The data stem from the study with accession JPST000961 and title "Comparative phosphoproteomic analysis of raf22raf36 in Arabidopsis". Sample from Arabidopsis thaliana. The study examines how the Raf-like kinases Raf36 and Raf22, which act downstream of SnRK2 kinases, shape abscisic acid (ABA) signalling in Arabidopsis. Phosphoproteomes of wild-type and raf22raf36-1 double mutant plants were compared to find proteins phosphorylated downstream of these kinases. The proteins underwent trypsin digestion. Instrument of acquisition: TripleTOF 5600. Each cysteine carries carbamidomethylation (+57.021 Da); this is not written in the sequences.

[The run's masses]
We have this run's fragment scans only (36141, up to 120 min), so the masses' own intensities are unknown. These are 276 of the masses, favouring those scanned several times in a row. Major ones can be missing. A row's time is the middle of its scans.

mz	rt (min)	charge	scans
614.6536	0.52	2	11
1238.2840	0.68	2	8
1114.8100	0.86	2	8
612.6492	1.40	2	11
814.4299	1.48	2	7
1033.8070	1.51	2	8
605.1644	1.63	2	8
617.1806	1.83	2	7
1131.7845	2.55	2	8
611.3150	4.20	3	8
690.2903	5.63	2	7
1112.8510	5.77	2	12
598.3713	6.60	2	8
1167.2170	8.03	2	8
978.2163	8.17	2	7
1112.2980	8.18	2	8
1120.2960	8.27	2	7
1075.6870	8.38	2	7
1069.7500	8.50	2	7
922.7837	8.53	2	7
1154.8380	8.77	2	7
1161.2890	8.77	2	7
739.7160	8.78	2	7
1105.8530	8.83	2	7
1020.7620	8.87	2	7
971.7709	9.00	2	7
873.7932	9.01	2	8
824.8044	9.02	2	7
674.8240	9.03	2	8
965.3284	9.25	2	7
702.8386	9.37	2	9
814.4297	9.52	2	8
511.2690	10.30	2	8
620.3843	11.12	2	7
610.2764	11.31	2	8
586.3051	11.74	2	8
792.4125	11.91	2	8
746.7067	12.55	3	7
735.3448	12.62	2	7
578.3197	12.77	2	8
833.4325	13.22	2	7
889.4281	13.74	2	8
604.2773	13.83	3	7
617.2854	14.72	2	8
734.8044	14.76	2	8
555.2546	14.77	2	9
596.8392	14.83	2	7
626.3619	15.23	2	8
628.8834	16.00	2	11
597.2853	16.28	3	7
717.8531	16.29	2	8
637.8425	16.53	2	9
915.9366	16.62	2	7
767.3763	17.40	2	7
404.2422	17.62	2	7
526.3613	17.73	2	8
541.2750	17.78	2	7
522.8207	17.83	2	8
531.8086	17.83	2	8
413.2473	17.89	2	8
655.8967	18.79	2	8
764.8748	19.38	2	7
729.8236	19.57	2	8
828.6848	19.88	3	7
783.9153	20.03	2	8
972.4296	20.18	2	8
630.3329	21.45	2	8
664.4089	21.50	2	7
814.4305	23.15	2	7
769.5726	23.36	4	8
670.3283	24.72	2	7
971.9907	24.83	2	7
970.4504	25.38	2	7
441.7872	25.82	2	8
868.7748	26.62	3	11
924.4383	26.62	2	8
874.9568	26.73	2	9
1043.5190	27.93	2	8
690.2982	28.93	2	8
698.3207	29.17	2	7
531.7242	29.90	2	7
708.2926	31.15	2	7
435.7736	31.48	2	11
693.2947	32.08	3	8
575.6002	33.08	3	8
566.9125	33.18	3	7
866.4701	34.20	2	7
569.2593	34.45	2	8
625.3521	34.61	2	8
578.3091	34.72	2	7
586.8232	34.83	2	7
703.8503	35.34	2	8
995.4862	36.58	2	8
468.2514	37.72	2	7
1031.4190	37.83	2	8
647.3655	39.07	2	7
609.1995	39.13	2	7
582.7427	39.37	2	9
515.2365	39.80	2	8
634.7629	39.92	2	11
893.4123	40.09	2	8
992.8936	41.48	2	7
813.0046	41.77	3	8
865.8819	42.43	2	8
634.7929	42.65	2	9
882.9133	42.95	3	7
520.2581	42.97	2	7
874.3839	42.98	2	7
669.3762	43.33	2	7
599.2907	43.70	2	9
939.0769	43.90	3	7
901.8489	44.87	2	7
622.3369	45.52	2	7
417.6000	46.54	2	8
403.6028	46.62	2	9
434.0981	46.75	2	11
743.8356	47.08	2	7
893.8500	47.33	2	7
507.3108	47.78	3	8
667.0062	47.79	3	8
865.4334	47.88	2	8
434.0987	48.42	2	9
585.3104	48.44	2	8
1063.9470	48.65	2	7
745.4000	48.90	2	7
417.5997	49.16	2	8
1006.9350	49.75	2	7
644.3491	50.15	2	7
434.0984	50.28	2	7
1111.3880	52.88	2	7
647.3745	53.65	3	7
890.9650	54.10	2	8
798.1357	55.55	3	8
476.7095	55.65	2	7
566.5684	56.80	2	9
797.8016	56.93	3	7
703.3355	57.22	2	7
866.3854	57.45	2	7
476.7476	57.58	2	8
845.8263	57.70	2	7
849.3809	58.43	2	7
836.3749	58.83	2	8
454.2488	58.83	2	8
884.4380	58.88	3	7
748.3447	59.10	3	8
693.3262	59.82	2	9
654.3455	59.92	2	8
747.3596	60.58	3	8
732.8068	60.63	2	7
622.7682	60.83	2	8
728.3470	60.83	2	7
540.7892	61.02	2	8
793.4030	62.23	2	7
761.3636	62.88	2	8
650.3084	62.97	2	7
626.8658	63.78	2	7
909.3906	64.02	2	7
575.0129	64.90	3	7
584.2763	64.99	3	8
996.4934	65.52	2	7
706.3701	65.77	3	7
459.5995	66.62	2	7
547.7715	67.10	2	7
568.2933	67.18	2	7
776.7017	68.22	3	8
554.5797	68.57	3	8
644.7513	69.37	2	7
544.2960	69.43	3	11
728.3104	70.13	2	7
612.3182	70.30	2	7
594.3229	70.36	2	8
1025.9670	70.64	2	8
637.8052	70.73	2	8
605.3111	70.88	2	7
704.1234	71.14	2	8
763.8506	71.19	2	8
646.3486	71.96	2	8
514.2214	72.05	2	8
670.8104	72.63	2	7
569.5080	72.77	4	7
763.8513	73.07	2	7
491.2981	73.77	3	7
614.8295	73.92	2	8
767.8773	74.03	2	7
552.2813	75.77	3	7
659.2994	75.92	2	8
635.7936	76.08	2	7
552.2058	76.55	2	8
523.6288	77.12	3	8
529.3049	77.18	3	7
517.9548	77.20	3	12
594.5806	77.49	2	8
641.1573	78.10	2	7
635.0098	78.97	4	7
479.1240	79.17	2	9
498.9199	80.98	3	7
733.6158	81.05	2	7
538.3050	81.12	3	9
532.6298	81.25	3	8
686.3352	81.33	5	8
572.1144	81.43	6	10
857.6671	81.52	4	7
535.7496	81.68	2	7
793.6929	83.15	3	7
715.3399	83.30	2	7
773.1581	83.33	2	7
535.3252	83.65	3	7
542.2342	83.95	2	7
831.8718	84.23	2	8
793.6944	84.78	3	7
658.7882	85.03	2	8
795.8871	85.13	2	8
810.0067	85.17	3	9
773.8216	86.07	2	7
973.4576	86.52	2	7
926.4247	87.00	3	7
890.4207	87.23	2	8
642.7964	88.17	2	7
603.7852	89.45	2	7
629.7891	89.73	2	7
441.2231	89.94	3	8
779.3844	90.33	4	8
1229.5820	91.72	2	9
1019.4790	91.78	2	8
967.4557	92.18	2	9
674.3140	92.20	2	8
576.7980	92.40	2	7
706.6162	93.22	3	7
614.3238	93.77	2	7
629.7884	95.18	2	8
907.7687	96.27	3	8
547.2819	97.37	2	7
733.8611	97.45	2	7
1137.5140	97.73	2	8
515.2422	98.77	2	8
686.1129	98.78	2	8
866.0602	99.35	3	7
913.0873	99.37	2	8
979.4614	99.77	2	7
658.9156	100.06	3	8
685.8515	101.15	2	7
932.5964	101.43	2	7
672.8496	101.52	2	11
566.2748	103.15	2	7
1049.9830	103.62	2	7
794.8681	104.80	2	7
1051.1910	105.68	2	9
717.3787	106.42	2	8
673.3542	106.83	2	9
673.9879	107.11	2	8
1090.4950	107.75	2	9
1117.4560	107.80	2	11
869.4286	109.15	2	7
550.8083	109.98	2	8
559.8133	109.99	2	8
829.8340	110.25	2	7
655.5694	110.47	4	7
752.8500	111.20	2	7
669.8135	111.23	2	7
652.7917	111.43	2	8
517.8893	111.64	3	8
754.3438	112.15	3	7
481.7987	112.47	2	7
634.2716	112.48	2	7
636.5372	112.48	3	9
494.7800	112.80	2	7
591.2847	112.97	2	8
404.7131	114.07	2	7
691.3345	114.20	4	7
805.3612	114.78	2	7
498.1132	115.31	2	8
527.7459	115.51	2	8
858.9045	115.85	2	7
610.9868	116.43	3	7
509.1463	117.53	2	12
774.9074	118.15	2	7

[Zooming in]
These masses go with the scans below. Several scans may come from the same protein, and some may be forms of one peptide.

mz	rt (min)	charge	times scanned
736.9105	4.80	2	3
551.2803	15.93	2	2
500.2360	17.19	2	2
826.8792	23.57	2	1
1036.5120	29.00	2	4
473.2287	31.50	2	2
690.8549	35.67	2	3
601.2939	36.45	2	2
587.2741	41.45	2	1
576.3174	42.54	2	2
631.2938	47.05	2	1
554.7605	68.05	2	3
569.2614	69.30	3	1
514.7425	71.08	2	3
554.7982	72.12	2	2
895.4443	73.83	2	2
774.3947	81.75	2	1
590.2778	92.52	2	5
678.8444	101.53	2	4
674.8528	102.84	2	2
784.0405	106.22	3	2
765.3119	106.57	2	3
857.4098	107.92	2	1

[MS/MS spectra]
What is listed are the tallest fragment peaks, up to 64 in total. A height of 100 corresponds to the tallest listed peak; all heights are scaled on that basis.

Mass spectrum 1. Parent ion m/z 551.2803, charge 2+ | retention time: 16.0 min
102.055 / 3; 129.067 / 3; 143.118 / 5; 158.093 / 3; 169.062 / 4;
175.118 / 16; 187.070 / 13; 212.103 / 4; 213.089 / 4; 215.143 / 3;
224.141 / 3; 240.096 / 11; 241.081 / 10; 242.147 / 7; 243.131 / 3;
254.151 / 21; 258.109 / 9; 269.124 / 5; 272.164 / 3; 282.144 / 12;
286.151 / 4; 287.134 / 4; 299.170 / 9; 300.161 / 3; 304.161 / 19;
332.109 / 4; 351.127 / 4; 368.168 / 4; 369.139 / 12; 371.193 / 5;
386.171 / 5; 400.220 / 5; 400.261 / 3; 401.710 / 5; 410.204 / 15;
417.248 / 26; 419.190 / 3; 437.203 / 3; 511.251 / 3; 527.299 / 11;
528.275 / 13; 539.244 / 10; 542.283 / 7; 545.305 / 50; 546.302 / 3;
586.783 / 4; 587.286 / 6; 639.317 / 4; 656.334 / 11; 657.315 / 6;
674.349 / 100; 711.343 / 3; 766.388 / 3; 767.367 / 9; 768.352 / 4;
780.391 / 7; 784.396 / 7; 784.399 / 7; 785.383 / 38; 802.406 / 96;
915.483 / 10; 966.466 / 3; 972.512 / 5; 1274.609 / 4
Matched peaks:
a1 102.055
y1-17 158.093
b2-18 169.062
y1 175.118
b2 187.070
QE-18 internal 240.096
QE internal 258.109
a3 272.164
b3-18 282.144
y2-18 286.151
y2-17 287.134
GIQ internal 299.170
b3 300.161
y2 304.161
IQE internal 371.193
QEQ internal 386.171
y3-17 400.220
y6(2+) 401.710
b4-18 410.204
y3 417.248
y4-18 527.299
y4-17 528.275
b5-18 539.244
p-18(2+) 542.283
y4 545.305
y5-18 656.334
y5-17 657.315
y5 674.349
b7-18 780.391
y6-18 784.396
y6-17 785.383
y6 802.406
y7 915.483
y8 972.512
First choice: EGIQEQLER (confidence 0.99)

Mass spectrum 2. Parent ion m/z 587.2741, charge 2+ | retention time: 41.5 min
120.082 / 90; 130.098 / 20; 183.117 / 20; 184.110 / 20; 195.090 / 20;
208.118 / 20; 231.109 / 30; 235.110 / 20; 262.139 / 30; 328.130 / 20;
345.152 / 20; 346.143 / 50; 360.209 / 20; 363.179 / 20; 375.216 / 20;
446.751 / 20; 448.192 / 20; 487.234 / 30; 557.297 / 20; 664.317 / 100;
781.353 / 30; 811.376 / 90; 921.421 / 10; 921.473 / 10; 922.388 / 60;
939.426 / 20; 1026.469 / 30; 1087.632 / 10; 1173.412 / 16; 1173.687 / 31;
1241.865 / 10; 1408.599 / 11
Matched peaks:
Imm-F 120.082
b2 235.110
y2 262.139
b3-18 345.152
b3-17 346.143
y6 664.317
y7 811.376
y8-18 921.421
y8 939.426
y9 1026.469
First choice: FSQFSSDLDK (confidence 0.99)

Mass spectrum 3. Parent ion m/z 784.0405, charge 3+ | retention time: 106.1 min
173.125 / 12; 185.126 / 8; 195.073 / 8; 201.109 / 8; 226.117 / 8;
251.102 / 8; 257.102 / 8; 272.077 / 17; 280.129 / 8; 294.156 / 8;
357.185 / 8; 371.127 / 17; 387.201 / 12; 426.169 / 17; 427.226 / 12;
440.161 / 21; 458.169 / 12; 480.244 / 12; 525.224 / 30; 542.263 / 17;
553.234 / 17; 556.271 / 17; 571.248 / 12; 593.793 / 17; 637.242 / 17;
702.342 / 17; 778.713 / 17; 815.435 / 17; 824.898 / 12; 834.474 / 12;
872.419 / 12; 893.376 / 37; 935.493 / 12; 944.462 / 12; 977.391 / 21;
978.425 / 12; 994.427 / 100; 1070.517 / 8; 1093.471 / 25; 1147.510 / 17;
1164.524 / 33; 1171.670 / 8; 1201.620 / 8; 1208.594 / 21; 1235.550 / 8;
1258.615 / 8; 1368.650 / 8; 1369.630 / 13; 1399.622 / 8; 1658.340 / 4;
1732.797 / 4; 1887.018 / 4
Matched peaks:
b4-18 458.169
b5-18 571.248
b6 702.342
b7 815.435
y15(2+) 824.898
y16-18(2+) 872.419
y7 893.376
b8 944.462
y8-17 977.391
y8 994.427
y10-17 1147.510
y10 1164.524
y11 1235.550
First choice: ECVSLLLENGAAVTQQNM(ox)DNK (confidence 0.90)

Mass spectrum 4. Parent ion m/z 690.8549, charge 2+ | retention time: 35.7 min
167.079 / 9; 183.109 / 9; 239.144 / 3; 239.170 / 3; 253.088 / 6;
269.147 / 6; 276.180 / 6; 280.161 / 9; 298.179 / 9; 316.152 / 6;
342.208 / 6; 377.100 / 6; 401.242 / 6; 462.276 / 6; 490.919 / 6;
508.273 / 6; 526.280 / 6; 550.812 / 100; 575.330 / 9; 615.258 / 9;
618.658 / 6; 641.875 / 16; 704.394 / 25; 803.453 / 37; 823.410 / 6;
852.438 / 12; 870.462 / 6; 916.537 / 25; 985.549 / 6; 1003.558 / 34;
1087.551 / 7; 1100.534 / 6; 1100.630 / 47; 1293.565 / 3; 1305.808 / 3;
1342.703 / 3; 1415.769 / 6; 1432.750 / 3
Matched peaks:
b3-98 280.161
IPS internal 298.179
LDS internal 316.152
y10(2+) 550.812
y5 575.330
p-98(2+) 641.875
y6 704.394
y7 803.453
y8 916.537
y9-18 985.549
y9 1003.558
y10 1100.630
First choice: S(ph)IPSIVELDSLK (confidence 0.99)

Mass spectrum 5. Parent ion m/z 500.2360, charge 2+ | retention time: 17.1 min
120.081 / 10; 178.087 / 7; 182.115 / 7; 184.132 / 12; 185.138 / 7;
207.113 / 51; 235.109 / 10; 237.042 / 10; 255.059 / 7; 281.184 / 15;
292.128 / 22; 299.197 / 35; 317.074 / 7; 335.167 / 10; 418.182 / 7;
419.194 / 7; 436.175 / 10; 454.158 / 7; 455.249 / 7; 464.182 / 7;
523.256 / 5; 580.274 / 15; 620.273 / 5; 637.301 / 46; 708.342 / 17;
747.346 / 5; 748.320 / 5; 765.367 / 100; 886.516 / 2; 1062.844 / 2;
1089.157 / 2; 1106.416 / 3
Matched peaks: none
First choice: not identified

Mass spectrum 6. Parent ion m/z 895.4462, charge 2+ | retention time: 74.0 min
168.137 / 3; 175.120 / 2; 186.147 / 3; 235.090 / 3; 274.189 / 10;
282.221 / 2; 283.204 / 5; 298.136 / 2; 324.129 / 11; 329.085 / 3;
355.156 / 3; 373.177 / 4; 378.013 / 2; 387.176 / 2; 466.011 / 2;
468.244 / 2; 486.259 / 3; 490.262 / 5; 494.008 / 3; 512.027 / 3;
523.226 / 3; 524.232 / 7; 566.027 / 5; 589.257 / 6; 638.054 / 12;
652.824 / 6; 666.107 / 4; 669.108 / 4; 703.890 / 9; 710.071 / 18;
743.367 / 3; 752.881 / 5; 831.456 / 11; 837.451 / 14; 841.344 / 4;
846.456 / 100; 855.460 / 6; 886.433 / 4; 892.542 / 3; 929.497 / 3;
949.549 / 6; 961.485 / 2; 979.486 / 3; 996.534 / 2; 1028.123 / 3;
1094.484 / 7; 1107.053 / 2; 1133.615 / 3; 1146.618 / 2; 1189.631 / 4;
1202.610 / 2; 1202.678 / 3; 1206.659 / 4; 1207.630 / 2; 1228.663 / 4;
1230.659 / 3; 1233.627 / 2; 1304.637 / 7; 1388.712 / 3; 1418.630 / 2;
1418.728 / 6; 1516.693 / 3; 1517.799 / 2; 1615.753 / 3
Matched peaks:
y1 175.120
y2 274.189
b4-18 355.156
b4 373.177
b5-18 468.244
b5 486.259
y4 490.262
y11(2+) 652.824
y13-98(2+) 703.890
y7-98 743.367
y13(2+) 752.881
y7 841.344
p-98(2+) 846.456
p-18(2+) 886.433
b9 949.549
y9-98 996.534
y9 1094.484
b11 1133.615
y11-98 1206.659
y11 1304.637
b14-98 1418.728
b14 1516.693
b15-98 1517.799
b15 1615.753
First choice: AVDSLPLPRPSS(ph)SEVR (confidence 0.80); else AVDSLPLPRPS(ph)SSEVR (confidence 0.15)
The peaks do not settle the modification site.

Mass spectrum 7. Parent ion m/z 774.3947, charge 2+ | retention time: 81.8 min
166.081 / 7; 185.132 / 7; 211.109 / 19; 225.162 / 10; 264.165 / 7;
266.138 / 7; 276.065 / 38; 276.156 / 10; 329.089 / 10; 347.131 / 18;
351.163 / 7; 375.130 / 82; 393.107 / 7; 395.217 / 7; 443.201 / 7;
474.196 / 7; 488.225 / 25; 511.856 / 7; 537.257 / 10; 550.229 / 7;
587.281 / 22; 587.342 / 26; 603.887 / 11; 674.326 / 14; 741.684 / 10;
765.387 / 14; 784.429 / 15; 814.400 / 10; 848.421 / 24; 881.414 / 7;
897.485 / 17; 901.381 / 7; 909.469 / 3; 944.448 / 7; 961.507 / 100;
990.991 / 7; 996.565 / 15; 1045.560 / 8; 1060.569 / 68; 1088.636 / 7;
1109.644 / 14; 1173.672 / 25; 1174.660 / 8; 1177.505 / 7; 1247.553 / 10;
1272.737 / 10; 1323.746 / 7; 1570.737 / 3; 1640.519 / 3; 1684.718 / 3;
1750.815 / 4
Matched peaks:
b2 276.065
y2 276.156
b3 375.130
b4 488.225
b5 587.281
y5 587.342
p-18(2+) 765.387
b7 814.400
y7 848.421
y8 961.507
y9 1060.569
y10 1173.672
y11 1272.737
First choice: CDVIVINM(ox)PLTEK (confidence 0.99)

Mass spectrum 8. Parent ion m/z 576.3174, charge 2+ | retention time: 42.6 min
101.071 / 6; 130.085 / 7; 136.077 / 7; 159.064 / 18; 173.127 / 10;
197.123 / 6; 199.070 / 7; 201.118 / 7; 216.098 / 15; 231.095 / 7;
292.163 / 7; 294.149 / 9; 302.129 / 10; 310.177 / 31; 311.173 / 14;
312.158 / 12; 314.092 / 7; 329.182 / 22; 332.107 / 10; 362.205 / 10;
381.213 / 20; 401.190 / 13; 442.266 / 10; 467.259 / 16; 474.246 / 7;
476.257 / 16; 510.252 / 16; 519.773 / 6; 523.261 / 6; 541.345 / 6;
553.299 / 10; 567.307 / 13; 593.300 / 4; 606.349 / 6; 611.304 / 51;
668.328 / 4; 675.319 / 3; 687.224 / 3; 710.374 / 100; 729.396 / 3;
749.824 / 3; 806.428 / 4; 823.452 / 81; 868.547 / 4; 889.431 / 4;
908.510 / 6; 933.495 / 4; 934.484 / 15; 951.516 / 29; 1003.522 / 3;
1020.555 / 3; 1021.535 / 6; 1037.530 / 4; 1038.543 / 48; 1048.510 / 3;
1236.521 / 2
Matched peaks:
Imm-Q 101.071
y1-17 130.085
Imm-Y 136.077
a2 173.127
SQ internal 216.098
TE internal 231.095
y2-18 292.163
y2 310.177
b3-18 311.173
b3-17 312.158
b3 329.182
y3 381.213
b4 442.266
y8-18(2+) 467.259
y8(2+) 476.257
y4 510.252
y9(2+) 519.773
b5 541.345
p-18(2+) 567.307
y5-18 593.300
y5 611.304
y6 710.374
y7-17 806.428
y7 823.452
y8-18 933.495
y8-17 934.484
y8 951.516
y9-18 1020.555
y9-17 1021.535
y9 1038.543
First choice: LSQLVTEAYK (confidence 0.99)

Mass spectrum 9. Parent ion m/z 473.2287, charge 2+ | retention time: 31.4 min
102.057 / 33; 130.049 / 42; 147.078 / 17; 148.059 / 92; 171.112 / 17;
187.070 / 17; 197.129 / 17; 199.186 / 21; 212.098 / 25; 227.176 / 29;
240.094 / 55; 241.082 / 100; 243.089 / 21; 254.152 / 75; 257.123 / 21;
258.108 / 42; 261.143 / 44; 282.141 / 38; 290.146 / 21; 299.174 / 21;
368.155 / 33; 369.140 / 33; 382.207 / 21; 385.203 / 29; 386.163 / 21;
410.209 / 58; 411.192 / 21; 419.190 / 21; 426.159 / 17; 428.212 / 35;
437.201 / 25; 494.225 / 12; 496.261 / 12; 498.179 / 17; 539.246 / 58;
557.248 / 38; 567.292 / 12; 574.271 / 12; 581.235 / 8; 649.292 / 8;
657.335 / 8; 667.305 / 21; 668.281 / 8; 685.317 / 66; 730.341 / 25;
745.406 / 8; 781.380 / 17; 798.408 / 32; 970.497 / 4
Against scan 1, this peptide measures about 156.10 Da lighter. Recurring here: scan 1's b2. Moved by the same mass: scan 1's y2 to 148.059 (y1 here), y3 to 261.143 (y2 here).
Matched peaks:
y1-18 130.049
y1 148.059
GI internal 171.112
b2 187.070
QE-18 internal 240.094
QE internal 258.108
y2 261.143
b3-18 282.141
QEQ-18 internal 368.155
QEQ internal 386.163
b4-18 410.209
b4-17 411.192
b4 428.212
b5-18 539.246
b5 557.248
b6-18 667.305
b6-17 668.281
b6 685.317
b7-17 781.380
b7 798.408
First choice: EGIQEQLE (confidence 0.98)

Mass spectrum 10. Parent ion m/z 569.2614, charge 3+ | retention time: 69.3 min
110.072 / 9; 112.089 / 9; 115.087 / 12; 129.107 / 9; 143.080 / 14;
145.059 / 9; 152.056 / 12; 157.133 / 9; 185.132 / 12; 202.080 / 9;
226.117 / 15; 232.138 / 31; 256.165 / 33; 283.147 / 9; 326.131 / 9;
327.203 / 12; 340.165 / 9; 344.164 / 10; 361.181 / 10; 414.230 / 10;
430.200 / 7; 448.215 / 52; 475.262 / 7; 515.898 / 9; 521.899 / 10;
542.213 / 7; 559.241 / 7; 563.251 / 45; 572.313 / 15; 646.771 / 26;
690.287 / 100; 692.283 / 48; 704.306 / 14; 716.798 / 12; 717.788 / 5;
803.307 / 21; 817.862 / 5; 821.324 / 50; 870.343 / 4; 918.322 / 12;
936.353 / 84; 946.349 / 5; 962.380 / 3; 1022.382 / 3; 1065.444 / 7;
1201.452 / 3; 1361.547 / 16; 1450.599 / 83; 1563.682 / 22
Matched peaks:
a2 115.087
b2 143.080
SG internal 145.059
SGG internal 202.080
y2 232.138
b3 256.165
b4 327.203
y3 361.181
b5 414.230
y4-18 430.200
y4 448.215
y15(3+) 521.899
y12(2+) 646.771
y13(2+) 690.287
y6 692.283
y14-18(2+) 716.798
y7-18 803.307
y16(2+) 817.862
y7 821.324
y8 936.353
y13-18 1361.547
y14 1450.599
y15 1563.682
First choice: AALASGGNKDEEDSEGR (confidence 0.99)

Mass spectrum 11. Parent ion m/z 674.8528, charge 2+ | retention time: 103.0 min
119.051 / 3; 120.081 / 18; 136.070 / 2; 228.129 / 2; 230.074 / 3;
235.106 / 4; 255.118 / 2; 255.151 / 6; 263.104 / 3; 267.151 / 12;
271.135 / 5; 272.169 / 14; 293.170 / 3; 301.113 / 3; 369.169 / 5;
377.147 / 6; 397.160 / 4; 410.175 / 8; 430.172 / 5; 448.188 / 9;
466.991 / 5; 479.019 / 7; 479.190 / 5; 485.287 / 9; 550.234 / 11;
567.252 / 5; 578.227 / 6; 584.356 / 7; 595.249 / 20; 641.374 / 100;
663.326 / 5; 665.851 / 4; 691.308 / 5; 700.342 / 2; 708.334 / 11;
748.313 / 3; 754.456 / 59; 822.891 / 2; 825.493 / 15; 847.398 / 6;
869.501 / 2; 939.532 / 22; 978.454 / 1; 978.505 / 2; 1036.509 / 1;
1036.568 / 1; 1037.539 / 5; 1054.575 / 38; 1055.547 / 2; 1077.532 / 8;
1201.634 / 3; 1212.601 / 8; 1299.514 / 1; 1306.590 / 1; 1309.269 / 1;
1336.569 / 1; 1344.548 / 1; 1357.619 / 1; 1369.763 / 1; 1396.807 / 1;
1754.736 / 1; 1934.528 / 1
Matched peaks:
Imm-F 120.081
FD-28 internal 235.106
FD internal 263.104
a2 267.151
y2 272.169
DNA internal 301.113
FDN internal 377.147
b3 410.175
y4 485.287
a5 567.252
b5-17 578.227
y5 584.356
b5 595.249
y6 641.374
p-18(2+) 665.851
b6-17 691.308
b6 708.334
y7 754.456
y8 825.493
b8-17 847.398
y9 939.532
b9 978.454
y10-18 1036.568
y10-17 1037.539
y10 1054.575
b10 1077.532
y11 1201.634
First choice: FFDNAIGVNVPR (confidence 0.99)

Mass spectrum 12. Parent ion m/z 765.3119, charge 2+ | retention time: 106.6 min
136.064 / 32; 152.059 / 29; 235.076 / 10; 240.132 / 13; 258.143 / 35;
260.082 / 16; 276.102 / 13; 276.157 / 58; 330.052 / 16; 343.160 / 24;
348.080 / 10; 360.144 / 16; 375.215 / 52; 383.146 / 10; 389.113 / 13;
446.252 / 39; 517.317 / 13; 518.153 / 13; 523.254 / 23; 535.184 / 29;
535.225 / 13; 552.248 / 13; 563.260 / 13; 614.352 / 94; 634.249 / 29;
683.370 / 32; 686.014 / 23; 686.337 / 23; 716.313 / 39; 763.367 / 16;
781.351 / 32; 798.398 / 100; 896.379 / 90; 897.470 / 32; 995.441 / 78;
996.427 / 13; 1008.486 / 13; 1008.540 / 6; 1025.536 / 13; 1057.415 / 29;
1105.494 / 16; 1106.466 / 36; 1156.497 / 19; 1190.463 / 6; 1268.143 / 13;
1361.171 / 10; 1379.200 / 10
Matched peaks:
SM(ox) internal 235.076
y2-18 258.143
M(ox)Q internal 276.102
y2 276.157
QVD internal 343.160
b4-18 389.113
b5-17 518.153
b5 535.184
y6 614.352
b6 634.249
y7-98 683.370
y7 781.351
y8-98 798.398
y8 896.379
y9-98 897.470
y9 995.441
y10-98 1025.536
y10-18 1105.494
b12-98 1156.497
First choice: GDSM(ox)QVDS(ph)PAAVEK (confidence 0.99)

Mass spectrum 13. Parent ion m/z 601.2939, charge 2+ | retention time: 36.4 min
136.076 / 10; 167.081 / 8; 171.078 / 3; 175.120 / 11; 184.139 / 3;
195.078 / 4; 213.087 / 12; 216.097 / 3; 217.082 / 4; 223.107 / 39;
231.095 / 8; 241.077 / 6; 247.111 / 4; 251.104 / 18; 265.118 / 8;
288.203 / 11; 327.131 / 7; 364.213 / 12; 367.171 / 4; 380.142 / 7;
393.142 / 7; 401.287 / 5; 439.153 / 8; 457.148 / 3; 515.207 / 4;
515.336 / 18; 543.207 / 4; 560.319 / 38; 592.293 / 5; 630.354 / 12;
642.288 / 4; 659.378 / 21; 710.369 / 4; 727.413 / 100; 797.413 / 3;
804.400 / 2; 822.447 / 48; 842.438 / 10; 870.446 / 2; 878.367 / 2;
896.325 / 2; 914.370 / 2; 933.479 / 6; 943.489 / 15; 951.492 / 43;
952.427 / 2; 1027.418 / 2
Matched peaks:
y1 175.120
DP internal 213.087
TD internal 217.082
a2 231.095
b2-18 241.077
y2 288.203
PDN internal 327.131
y6(2+) 364.213
y3 401.287
y4 515.336
p-18(2+) 592.293
y5 630.354
y6 727.413
y7 842.438
b8 914.370
y8 943.489
First choice: EETDPDNILR (confidence 0.90)

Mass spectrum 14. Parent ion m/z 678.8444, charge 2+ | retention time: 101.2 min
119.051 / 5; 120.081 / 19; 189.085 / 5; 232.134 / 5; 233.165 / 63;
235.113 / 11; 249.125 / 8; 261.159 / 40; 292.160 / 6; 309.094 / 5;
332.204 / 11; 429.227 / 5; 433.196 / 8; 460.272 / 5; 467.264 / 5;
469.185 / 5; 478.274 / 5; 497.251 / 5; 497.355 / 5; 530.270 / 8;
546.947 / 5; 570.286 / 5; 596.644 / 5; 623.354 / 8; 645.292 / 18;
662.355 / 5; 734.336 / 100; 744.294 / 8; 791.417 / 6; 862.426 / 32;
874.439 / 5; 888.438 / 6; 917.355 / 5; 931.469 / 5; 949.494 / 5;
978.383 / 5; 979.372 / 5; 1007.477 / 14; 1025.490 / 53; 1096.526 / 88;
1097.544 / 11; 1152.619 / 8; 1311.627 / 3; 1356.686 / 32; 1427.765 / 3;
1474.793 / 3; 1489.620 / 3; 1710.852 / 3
Matched peaks:
Imm-F 120.081
a2 233.165
FT internal 249.125
b2 261.159
b5 623.354
y7 734.336
y8 862.426
y9-18 1007.477
y9 1025.490
y10 1096.526
b10 1152.619
p 1356.686
First choice: FIAYKPPSFTDA (confidence 0.85); else another sequence or form (confidence 0.15)

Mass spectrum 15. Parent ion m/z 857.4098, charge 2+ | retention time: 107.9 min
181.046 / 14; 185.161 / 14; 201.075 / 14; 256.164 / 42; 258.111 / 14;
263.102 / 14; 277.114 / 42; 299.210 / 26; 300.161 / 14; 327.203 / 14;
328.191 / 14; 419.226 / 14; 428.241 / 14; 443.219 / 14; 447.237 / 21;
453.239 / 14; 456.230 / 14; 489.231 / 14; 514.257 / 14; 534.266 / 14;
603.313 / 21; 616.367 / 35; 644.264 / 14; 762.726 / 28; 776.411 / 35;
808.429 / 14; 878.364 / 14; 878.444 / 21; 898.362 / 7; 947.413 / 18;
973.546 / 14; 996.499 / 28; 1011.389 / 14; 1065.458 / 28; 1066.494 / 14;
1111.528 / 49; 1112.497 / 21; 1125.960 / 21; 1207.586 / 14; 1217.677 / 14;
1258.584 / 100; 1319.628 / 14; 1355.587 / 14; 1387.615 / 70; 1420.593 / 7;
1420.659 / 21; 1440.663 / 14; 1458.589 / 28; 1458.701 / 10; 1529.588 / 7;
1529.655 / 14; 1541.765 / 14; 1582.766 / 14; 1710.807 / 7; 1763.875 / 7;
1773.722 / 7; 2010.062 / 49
Matched peaks:
b3 256.164
AGE internal 258.111
a4 299.210
b4 327.203
b6 603.313
y6 616.367
y7 776.411
y9 996.499
y10 1111.528
y11 1258.584
y12 1387.615
y13-18 1440.663
First choice: LAAAEFDGYCAGELVK (confidence 0.90)

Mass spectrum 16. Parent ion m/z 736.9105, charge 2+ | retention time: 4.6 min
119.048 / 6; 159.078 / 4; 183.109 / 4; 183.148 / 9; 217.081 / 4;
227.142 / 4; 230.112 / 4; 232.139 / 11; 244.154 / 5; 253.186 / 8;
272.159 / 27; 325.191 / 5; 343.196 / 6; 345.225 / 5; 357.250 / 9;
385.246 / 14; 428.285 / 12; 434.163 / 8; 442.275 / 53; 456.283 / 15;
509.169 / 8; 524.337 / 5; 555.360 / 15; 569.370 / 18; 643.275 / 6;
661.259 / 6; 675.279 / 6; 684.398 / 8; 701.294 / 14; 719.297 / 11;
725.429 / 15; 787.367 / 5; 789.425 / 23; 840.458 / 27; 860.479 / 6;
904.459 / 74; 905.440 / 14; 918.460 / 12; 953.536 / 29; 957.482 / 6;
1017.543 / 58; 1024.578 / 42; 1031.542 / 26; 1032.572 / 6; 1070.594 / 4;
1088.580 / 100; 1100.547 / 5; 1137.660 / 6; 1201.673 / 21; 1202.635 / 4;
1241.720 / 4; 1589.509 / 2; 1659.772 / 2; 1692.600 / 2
Matched peaks:
b2 159.078
y2 232.139
b3 272.159
y3 345.225
a4 357.250
b4 385.246
a5 428.285
y4 442.275
b5 456.283
y5 555.360
b6 569.370
b7 684.398
y7-64 725.429
y7 789.425
y8-64 840.458
y8 904.459
b9 918.460
y9 1017.543
y10-64 1024.578
b10 1031.542
y10 1088.580
y11-64 1137.660
y11 1201.673
First choice: TGLIAIDSM(ox)IPIGR (confidence 0.99)

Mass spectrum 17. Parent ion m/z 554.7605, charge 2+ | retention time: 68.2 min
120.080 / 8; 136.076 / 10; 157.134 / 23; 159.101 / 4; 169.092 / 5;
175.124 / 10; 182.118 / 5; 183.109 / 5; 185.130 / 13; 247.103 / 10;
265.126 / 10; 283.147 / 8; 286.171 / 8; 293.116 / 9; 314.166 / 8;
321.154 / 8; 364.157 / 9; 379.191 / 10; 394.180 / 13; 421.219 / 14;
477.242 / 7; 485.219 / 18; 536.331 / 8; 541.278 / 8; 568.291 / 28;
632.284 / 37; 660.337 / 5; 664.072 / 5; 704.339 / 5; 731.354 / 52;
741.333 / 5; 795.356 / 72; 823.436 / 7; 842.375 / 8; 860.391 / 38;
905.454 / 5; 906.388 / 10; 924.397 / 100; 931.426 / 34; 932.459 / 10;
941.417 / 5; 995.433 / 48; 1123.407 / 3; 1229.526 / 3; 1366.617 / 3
Matched peaks:
Imm-F 120.080
Imm-Y 136.076
a2 157.134
b2 185.130
EY internal 293.116
b3 314.166
y2-17 321.154
y3-64 421.219
b4 477.242
y3 485.219
y4-64 568.291
y4 632.284
y5-64 731.354
y5 795.356
y6-18 906.388
y6 924.397
y7 995.433
First choice: LAEYFM(ox)YR (confidence 0.99)

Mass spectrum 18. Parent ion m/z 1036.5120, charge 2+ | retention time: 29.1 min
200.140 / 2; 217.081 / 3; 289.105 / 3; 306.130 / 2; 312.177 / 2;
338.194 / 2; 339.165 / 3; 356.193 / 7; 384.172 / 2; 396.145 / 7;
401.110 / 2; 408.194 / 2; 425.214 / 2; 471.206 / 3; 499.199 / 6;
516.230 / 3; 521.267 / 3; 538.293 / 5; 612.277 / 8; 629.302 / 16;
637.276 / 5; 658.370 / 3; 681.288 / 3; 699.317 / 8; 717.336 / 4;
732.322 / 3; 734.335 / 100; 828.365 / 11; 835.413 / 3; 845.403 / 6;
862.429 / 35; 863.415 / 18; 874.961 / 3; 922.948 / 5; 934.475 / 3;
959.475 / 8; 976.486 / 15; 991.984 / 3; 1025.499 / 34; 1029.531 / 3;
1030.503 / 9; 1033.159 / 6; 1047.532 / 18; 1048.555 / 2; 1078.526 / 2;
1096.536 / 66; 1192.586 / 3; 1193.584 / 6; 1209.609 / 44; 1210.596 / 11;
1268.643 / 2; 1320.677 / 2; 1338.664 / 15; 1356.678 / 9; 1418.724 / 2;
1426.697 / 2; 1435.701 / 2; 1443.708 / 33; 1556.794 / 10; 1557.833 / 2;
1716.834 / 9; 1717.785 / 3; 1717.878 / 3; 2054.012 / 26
Against scan 14, this peptide measures about 715.34 Da heavier. The peaks in common include scan 14's y7, y8, y9 and y10. Moved by the same mass: scan 14's b2 to 976.486 (b8 here), b5 to 1338.664 (b11 here).
Matched peaks:
a2 200.140
TD internal 217.081
y3 306.130
b3-17 339.165
b3 356.193
b4-17 499.199
b4 516.230
b5-17 612.277
b5 629.302
y6 637.276
b6-17 699.317
y7 734.335
a7 835.413
b7-18 845.403
y8 862.429
b7 863.415
b15-18(2+) 874.961
y16(2+) 922.948
b16(2+) 934.475
b8-17 959.475
b8 976.486
b17(2+) 991.984
y9 1025.499
b9-18 1029.531
b9-17 1030.503
b9 1047.532
y10-18 1078.526
y10 1096.536
b10-18 1192.586
b10-17 1193.584
y11 1209.609
b10 1210.596
b11-18 1320.677
b11 1338.664
y12 1356.678
b12-17 1418.724
y13-17 1426.697
y13 1443.708
y14 1556.794
y15 1716.834
First choice: QVQCISFIAYKPPSFTDA (confidence 0.99)

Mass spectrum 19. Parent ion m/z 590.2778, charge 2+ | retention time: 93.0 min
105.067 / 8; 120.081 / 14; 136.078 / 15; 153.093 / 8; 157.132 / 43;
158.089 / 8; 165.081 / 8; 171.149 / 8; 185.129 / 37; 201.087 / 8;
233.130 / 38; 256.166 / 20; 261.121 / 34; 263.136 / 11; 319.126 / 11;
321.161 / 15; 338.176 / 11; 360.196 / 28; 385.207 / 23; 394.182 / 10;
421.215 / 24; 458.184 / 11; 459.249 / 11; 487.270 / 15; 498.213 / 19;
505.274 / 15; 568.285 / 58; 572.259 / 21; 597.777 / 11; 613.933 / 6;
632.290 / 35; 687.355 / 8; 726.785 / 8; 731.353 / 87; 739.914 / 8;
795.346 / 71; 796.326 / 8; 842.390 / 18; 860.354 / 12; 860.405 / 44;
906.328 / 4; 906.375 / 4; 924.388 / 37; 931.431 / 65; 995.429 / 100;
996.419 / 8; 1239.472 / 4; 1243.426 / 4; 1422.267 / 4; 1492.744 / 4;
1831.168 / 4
Relative to scan 17, this peptide measures about 71.03 Da heavier. Shared peaks include that scan's y4, y5, y6 and y7. Shifted by that mass: that scan's b2 to 256.166 (b3 here), b3 to 385.207 (b4 here).
Matched peaks:
Imm-F 120.081
Imm-Y 136.078
a2 157.132
b2 185.129
AE internal 201.087
b3 256.166
y2-17 321.161
y2 338.176
b4 385.207
y3-64 421.215
y7(2+) 498.213
y4-64 568.285
y4 632.290
y5-64 731.353
y5 795.346
b7 842.390
y6-18 906.375
y6 924.388
y7-64 931.431
y7 995.429
First choice: ALAEYFM(ox)YR (confidence 0.99)

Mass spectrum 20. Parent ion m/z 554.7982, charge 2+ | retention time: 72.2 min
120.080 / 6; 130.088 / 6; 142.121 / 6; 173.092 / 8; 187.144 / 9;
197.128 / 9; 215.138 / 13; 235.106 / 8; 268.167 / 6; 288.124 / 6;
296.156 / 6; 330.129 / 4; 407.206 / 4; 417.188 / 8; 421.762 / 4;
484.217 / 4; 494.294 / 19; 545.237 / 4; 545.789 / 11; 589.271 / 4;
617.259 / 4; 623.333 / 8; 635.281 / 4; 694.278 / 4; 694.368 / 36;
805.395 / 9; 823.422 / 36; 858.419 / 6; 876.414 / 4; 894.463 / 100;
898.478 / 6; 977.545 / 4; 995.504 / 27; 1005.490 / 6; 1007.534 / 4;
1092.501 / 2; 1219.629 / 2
Matched peaks:
Imm-F 120.080
y1-17 130.088
TA internal 173.092
a2 187.144
b2-18 197.128
b2 215.138
SF internal 235.106
b3-18 268.167
EAE internal 330.129
y4 494.294
p-18(2+) 545.789
y5 623.333
y6 694.368
y7-18 805.395
y7 823.422
y8 894.463
y9 995.504
First choice: LTAEAESFLK (confidence 0.99)

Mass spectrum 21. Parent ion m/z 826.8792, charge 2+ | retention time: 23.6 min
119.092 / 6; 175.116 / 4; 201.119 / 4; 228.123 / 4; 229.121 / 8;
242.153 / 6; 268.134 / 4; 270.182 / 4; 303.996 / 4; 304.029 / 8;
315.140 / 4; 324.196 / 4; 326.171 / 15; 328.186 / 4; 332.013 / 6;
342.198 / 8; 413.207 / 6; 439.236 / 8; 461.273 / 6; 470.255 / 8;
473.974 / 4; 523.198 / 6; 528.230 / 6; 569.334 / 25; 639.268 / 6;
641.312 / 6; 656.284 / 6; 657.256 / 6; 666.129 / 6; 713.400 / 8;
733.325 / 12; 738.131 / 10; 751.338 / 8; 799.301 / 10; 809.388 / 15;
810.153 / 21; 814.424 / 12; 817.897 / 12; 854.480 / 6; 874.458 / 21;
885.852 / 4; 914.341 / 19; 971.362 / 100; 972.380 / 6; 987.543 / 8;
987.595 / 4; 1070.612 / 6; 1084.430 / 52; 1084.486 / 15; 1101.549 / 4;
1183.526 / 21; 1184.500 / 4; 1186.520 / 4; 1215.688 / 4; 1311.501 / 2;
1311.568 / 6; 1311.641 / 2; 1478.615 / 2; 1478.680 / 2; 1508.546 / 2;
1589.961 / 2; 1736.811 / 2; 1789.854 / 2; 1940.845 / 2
Matched peaks:
y1 175.116
b2 229.121
VIG internal 270.182
b3-18 324.196
b3 342.198
b4 470.255
b5 569.334
y5 639.268
y11(2+) 656.284
y6 799.301
y7 914.341
y8 971.362
y9 1084.430
y10 1183.526
b11 1186.520
y11 1311.568
First choice: DLLQVIGDCGDEYR (confidence 0.99)

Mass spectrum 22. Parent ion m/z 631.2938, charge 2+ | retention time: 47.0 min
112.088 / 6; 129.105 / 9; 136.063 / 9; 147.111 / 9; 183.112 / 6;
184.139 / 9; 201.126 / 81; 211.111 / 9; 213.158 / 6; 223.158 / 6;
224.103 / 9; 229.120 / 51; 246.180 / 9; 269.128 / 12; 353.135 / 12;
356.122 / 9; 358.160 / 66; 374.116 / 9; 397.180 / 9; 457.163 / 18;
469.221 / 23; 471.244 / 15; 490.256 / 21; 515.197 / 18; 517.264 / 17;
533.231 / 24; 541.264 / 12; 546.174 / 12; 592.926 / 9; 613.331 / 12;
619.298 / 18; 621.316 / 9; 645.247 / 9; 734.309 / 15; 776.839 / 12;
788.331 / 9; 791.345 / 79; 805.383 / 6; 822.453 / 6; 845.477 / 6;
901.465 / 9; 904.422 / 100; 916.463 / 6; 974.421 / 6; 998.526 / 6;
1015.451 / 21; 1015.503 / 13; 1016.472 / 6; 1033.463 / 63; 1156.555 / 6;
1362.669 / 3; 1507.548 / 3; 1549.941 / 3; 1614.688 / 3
Matched peaks:
y1 147.111
a2 201.126
b2-18 211.111
b2 229.120
y2 246.180
b3 358.160
EDE internal 374.116
b4 471.244
y4 490.256
y5 619.298
y6 734.309
y7 791.345
y8 904.422
y9-18 1015.451
y9 1033.463
First choice: DLELGDEDEVK (confidence 0.99)

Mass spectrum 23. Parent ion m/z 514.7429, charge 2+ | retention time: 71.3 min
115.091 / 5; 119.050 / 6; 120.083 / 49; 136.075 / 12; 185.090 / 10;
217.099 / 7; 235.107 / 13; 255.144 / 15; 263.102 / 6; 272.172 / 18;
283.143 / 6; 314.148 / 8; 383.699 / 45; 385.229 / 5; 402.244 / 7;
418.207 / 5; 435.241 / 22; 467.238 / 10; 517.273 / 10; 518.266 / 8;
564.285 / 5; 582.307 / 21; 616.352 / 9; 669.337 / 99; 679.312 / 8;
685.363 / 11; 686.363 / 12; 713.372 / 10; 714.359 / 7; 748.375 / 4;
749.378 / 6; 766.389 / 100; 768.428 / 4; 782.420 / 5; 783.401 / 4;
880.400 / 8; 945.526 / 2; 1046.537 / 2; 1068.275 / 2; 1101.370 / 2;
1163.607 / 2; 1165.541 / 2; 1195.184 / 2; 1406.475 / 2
Matched peaks:
Imm-F 120.083
Imm-Y 136.075
a2 235.107
y2-17 255.144
b2 263.102
y2 272.172
y4-17(2+) 283.143
y6(2+) 383.699
y3-17 418.207
y3 435.241
y4 582.307
y5 669.337
y6-18 748.375
y6 766.389
First choice: FDPSFYPR (confidence 0.99)

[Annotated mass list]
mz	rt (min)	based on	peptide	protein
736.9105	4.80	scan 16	TGLIAIDSM(ox)IPIGR	atpA
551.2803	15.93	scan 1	EGIQEQLER	atpA
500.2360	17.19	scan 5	not assigned	-
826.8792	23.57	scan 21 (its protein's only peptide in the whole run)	DLLQVIGDCGDEYR	hypothetical protein (A0A7G2EEC1) (rests on one peptide)
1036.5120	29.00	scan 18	QVQCISFIAYKPPSFTDA	RBCS-1B
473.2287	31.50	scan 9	EGIQEQLE	atpA
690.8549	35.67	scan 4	S(ph)IPSIVELDSLK	UGP2 (or a close relative)
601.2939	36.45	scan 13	EETDPDNILR	HSP90-5
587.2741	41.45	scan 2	FSQFSSDLDK	atpA
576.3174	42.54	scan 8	LSQLVTEAYK	STIC2
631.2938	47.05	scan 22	DLELGDEDEVK	HSP90-5
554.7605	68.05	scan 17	LAEYFM(ox)YR	atpA
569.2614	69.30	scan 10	AALASGGNKDEEDSEGR	AKR2B (or a close relative)
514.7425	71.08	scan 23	FDPSFYPR	CPX1
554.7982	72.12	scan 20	LTAEAESFLK	atpA
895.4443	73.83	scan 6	AVDSLPLPRPSS(ph)SEVR (site uncertain)	Flocculation protein (DUF1296) (Q0WUY5)
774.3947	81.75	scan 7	CDVIVINM(ox)PLTEK	FDH1
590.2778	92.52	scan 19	ALAEYFM(ox)YR	atpA
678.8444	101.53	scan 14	FIAYKPPSFTDA	RBCS-1B
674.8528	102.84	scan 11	FFDNAIGVNVPR	UGP2 (or a close relative)
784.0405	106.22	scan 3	ECVSLLLENGAAVTQQNM(ox)DNK	AKR2B
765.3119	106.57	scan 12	GDSM(ox)QVDS(ph)PAAVEK	RPN2A
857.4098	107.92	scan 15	LAAAEFDGYCAGELVK	STIC2

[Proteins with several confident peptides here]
- Scans 1, 2, 9, 16, 17, 19 and 20: 7 peptides of ATP synthase subunit alpha, chloroplastic (atpA, P56757). These scans cover residues 149-162, 245-253, 396-405 and 482-500 of its 507 residues.
- Scans 3 and 10: 2 peptides of Ankyrin repeat domain-containing protein 2B (AKR2B, Q29Q26). These scans cover residues 238-254 and 300-320 of its 344 residues. 1 of the peptides could also come from a close relative.
- Scans 4 and 11: 2 peptides of UTP--glucose-1-phosphate uridylyltransferase 2 (UGP2, Q9M9P3). These scans cover residues 342-353 and 412-423 of its 469 residues. Each could also come from a close relative.
- Scans 8 and 15: 2 peptides of Nucleoid-associated protein At2g24020, chloroplastic (STIC2, O82230). These scans cover residues 100-115 and 141-150 of its 182 residues.
- Scans 13 and 22: 2 peptides of Heat shock protein 90-5, chloroplastic (HSP90-5, Q9SIF2). These scans cover residues 239-248 and 591-601 of its 780 residues.
- Scans 14 and 18: 2 peptides of Ribulose bisphosphate carboxylase small subunit 1B, chloroplastic (RBCS-1B, P10796). These scans cover residues 164-181 of its 181 residues.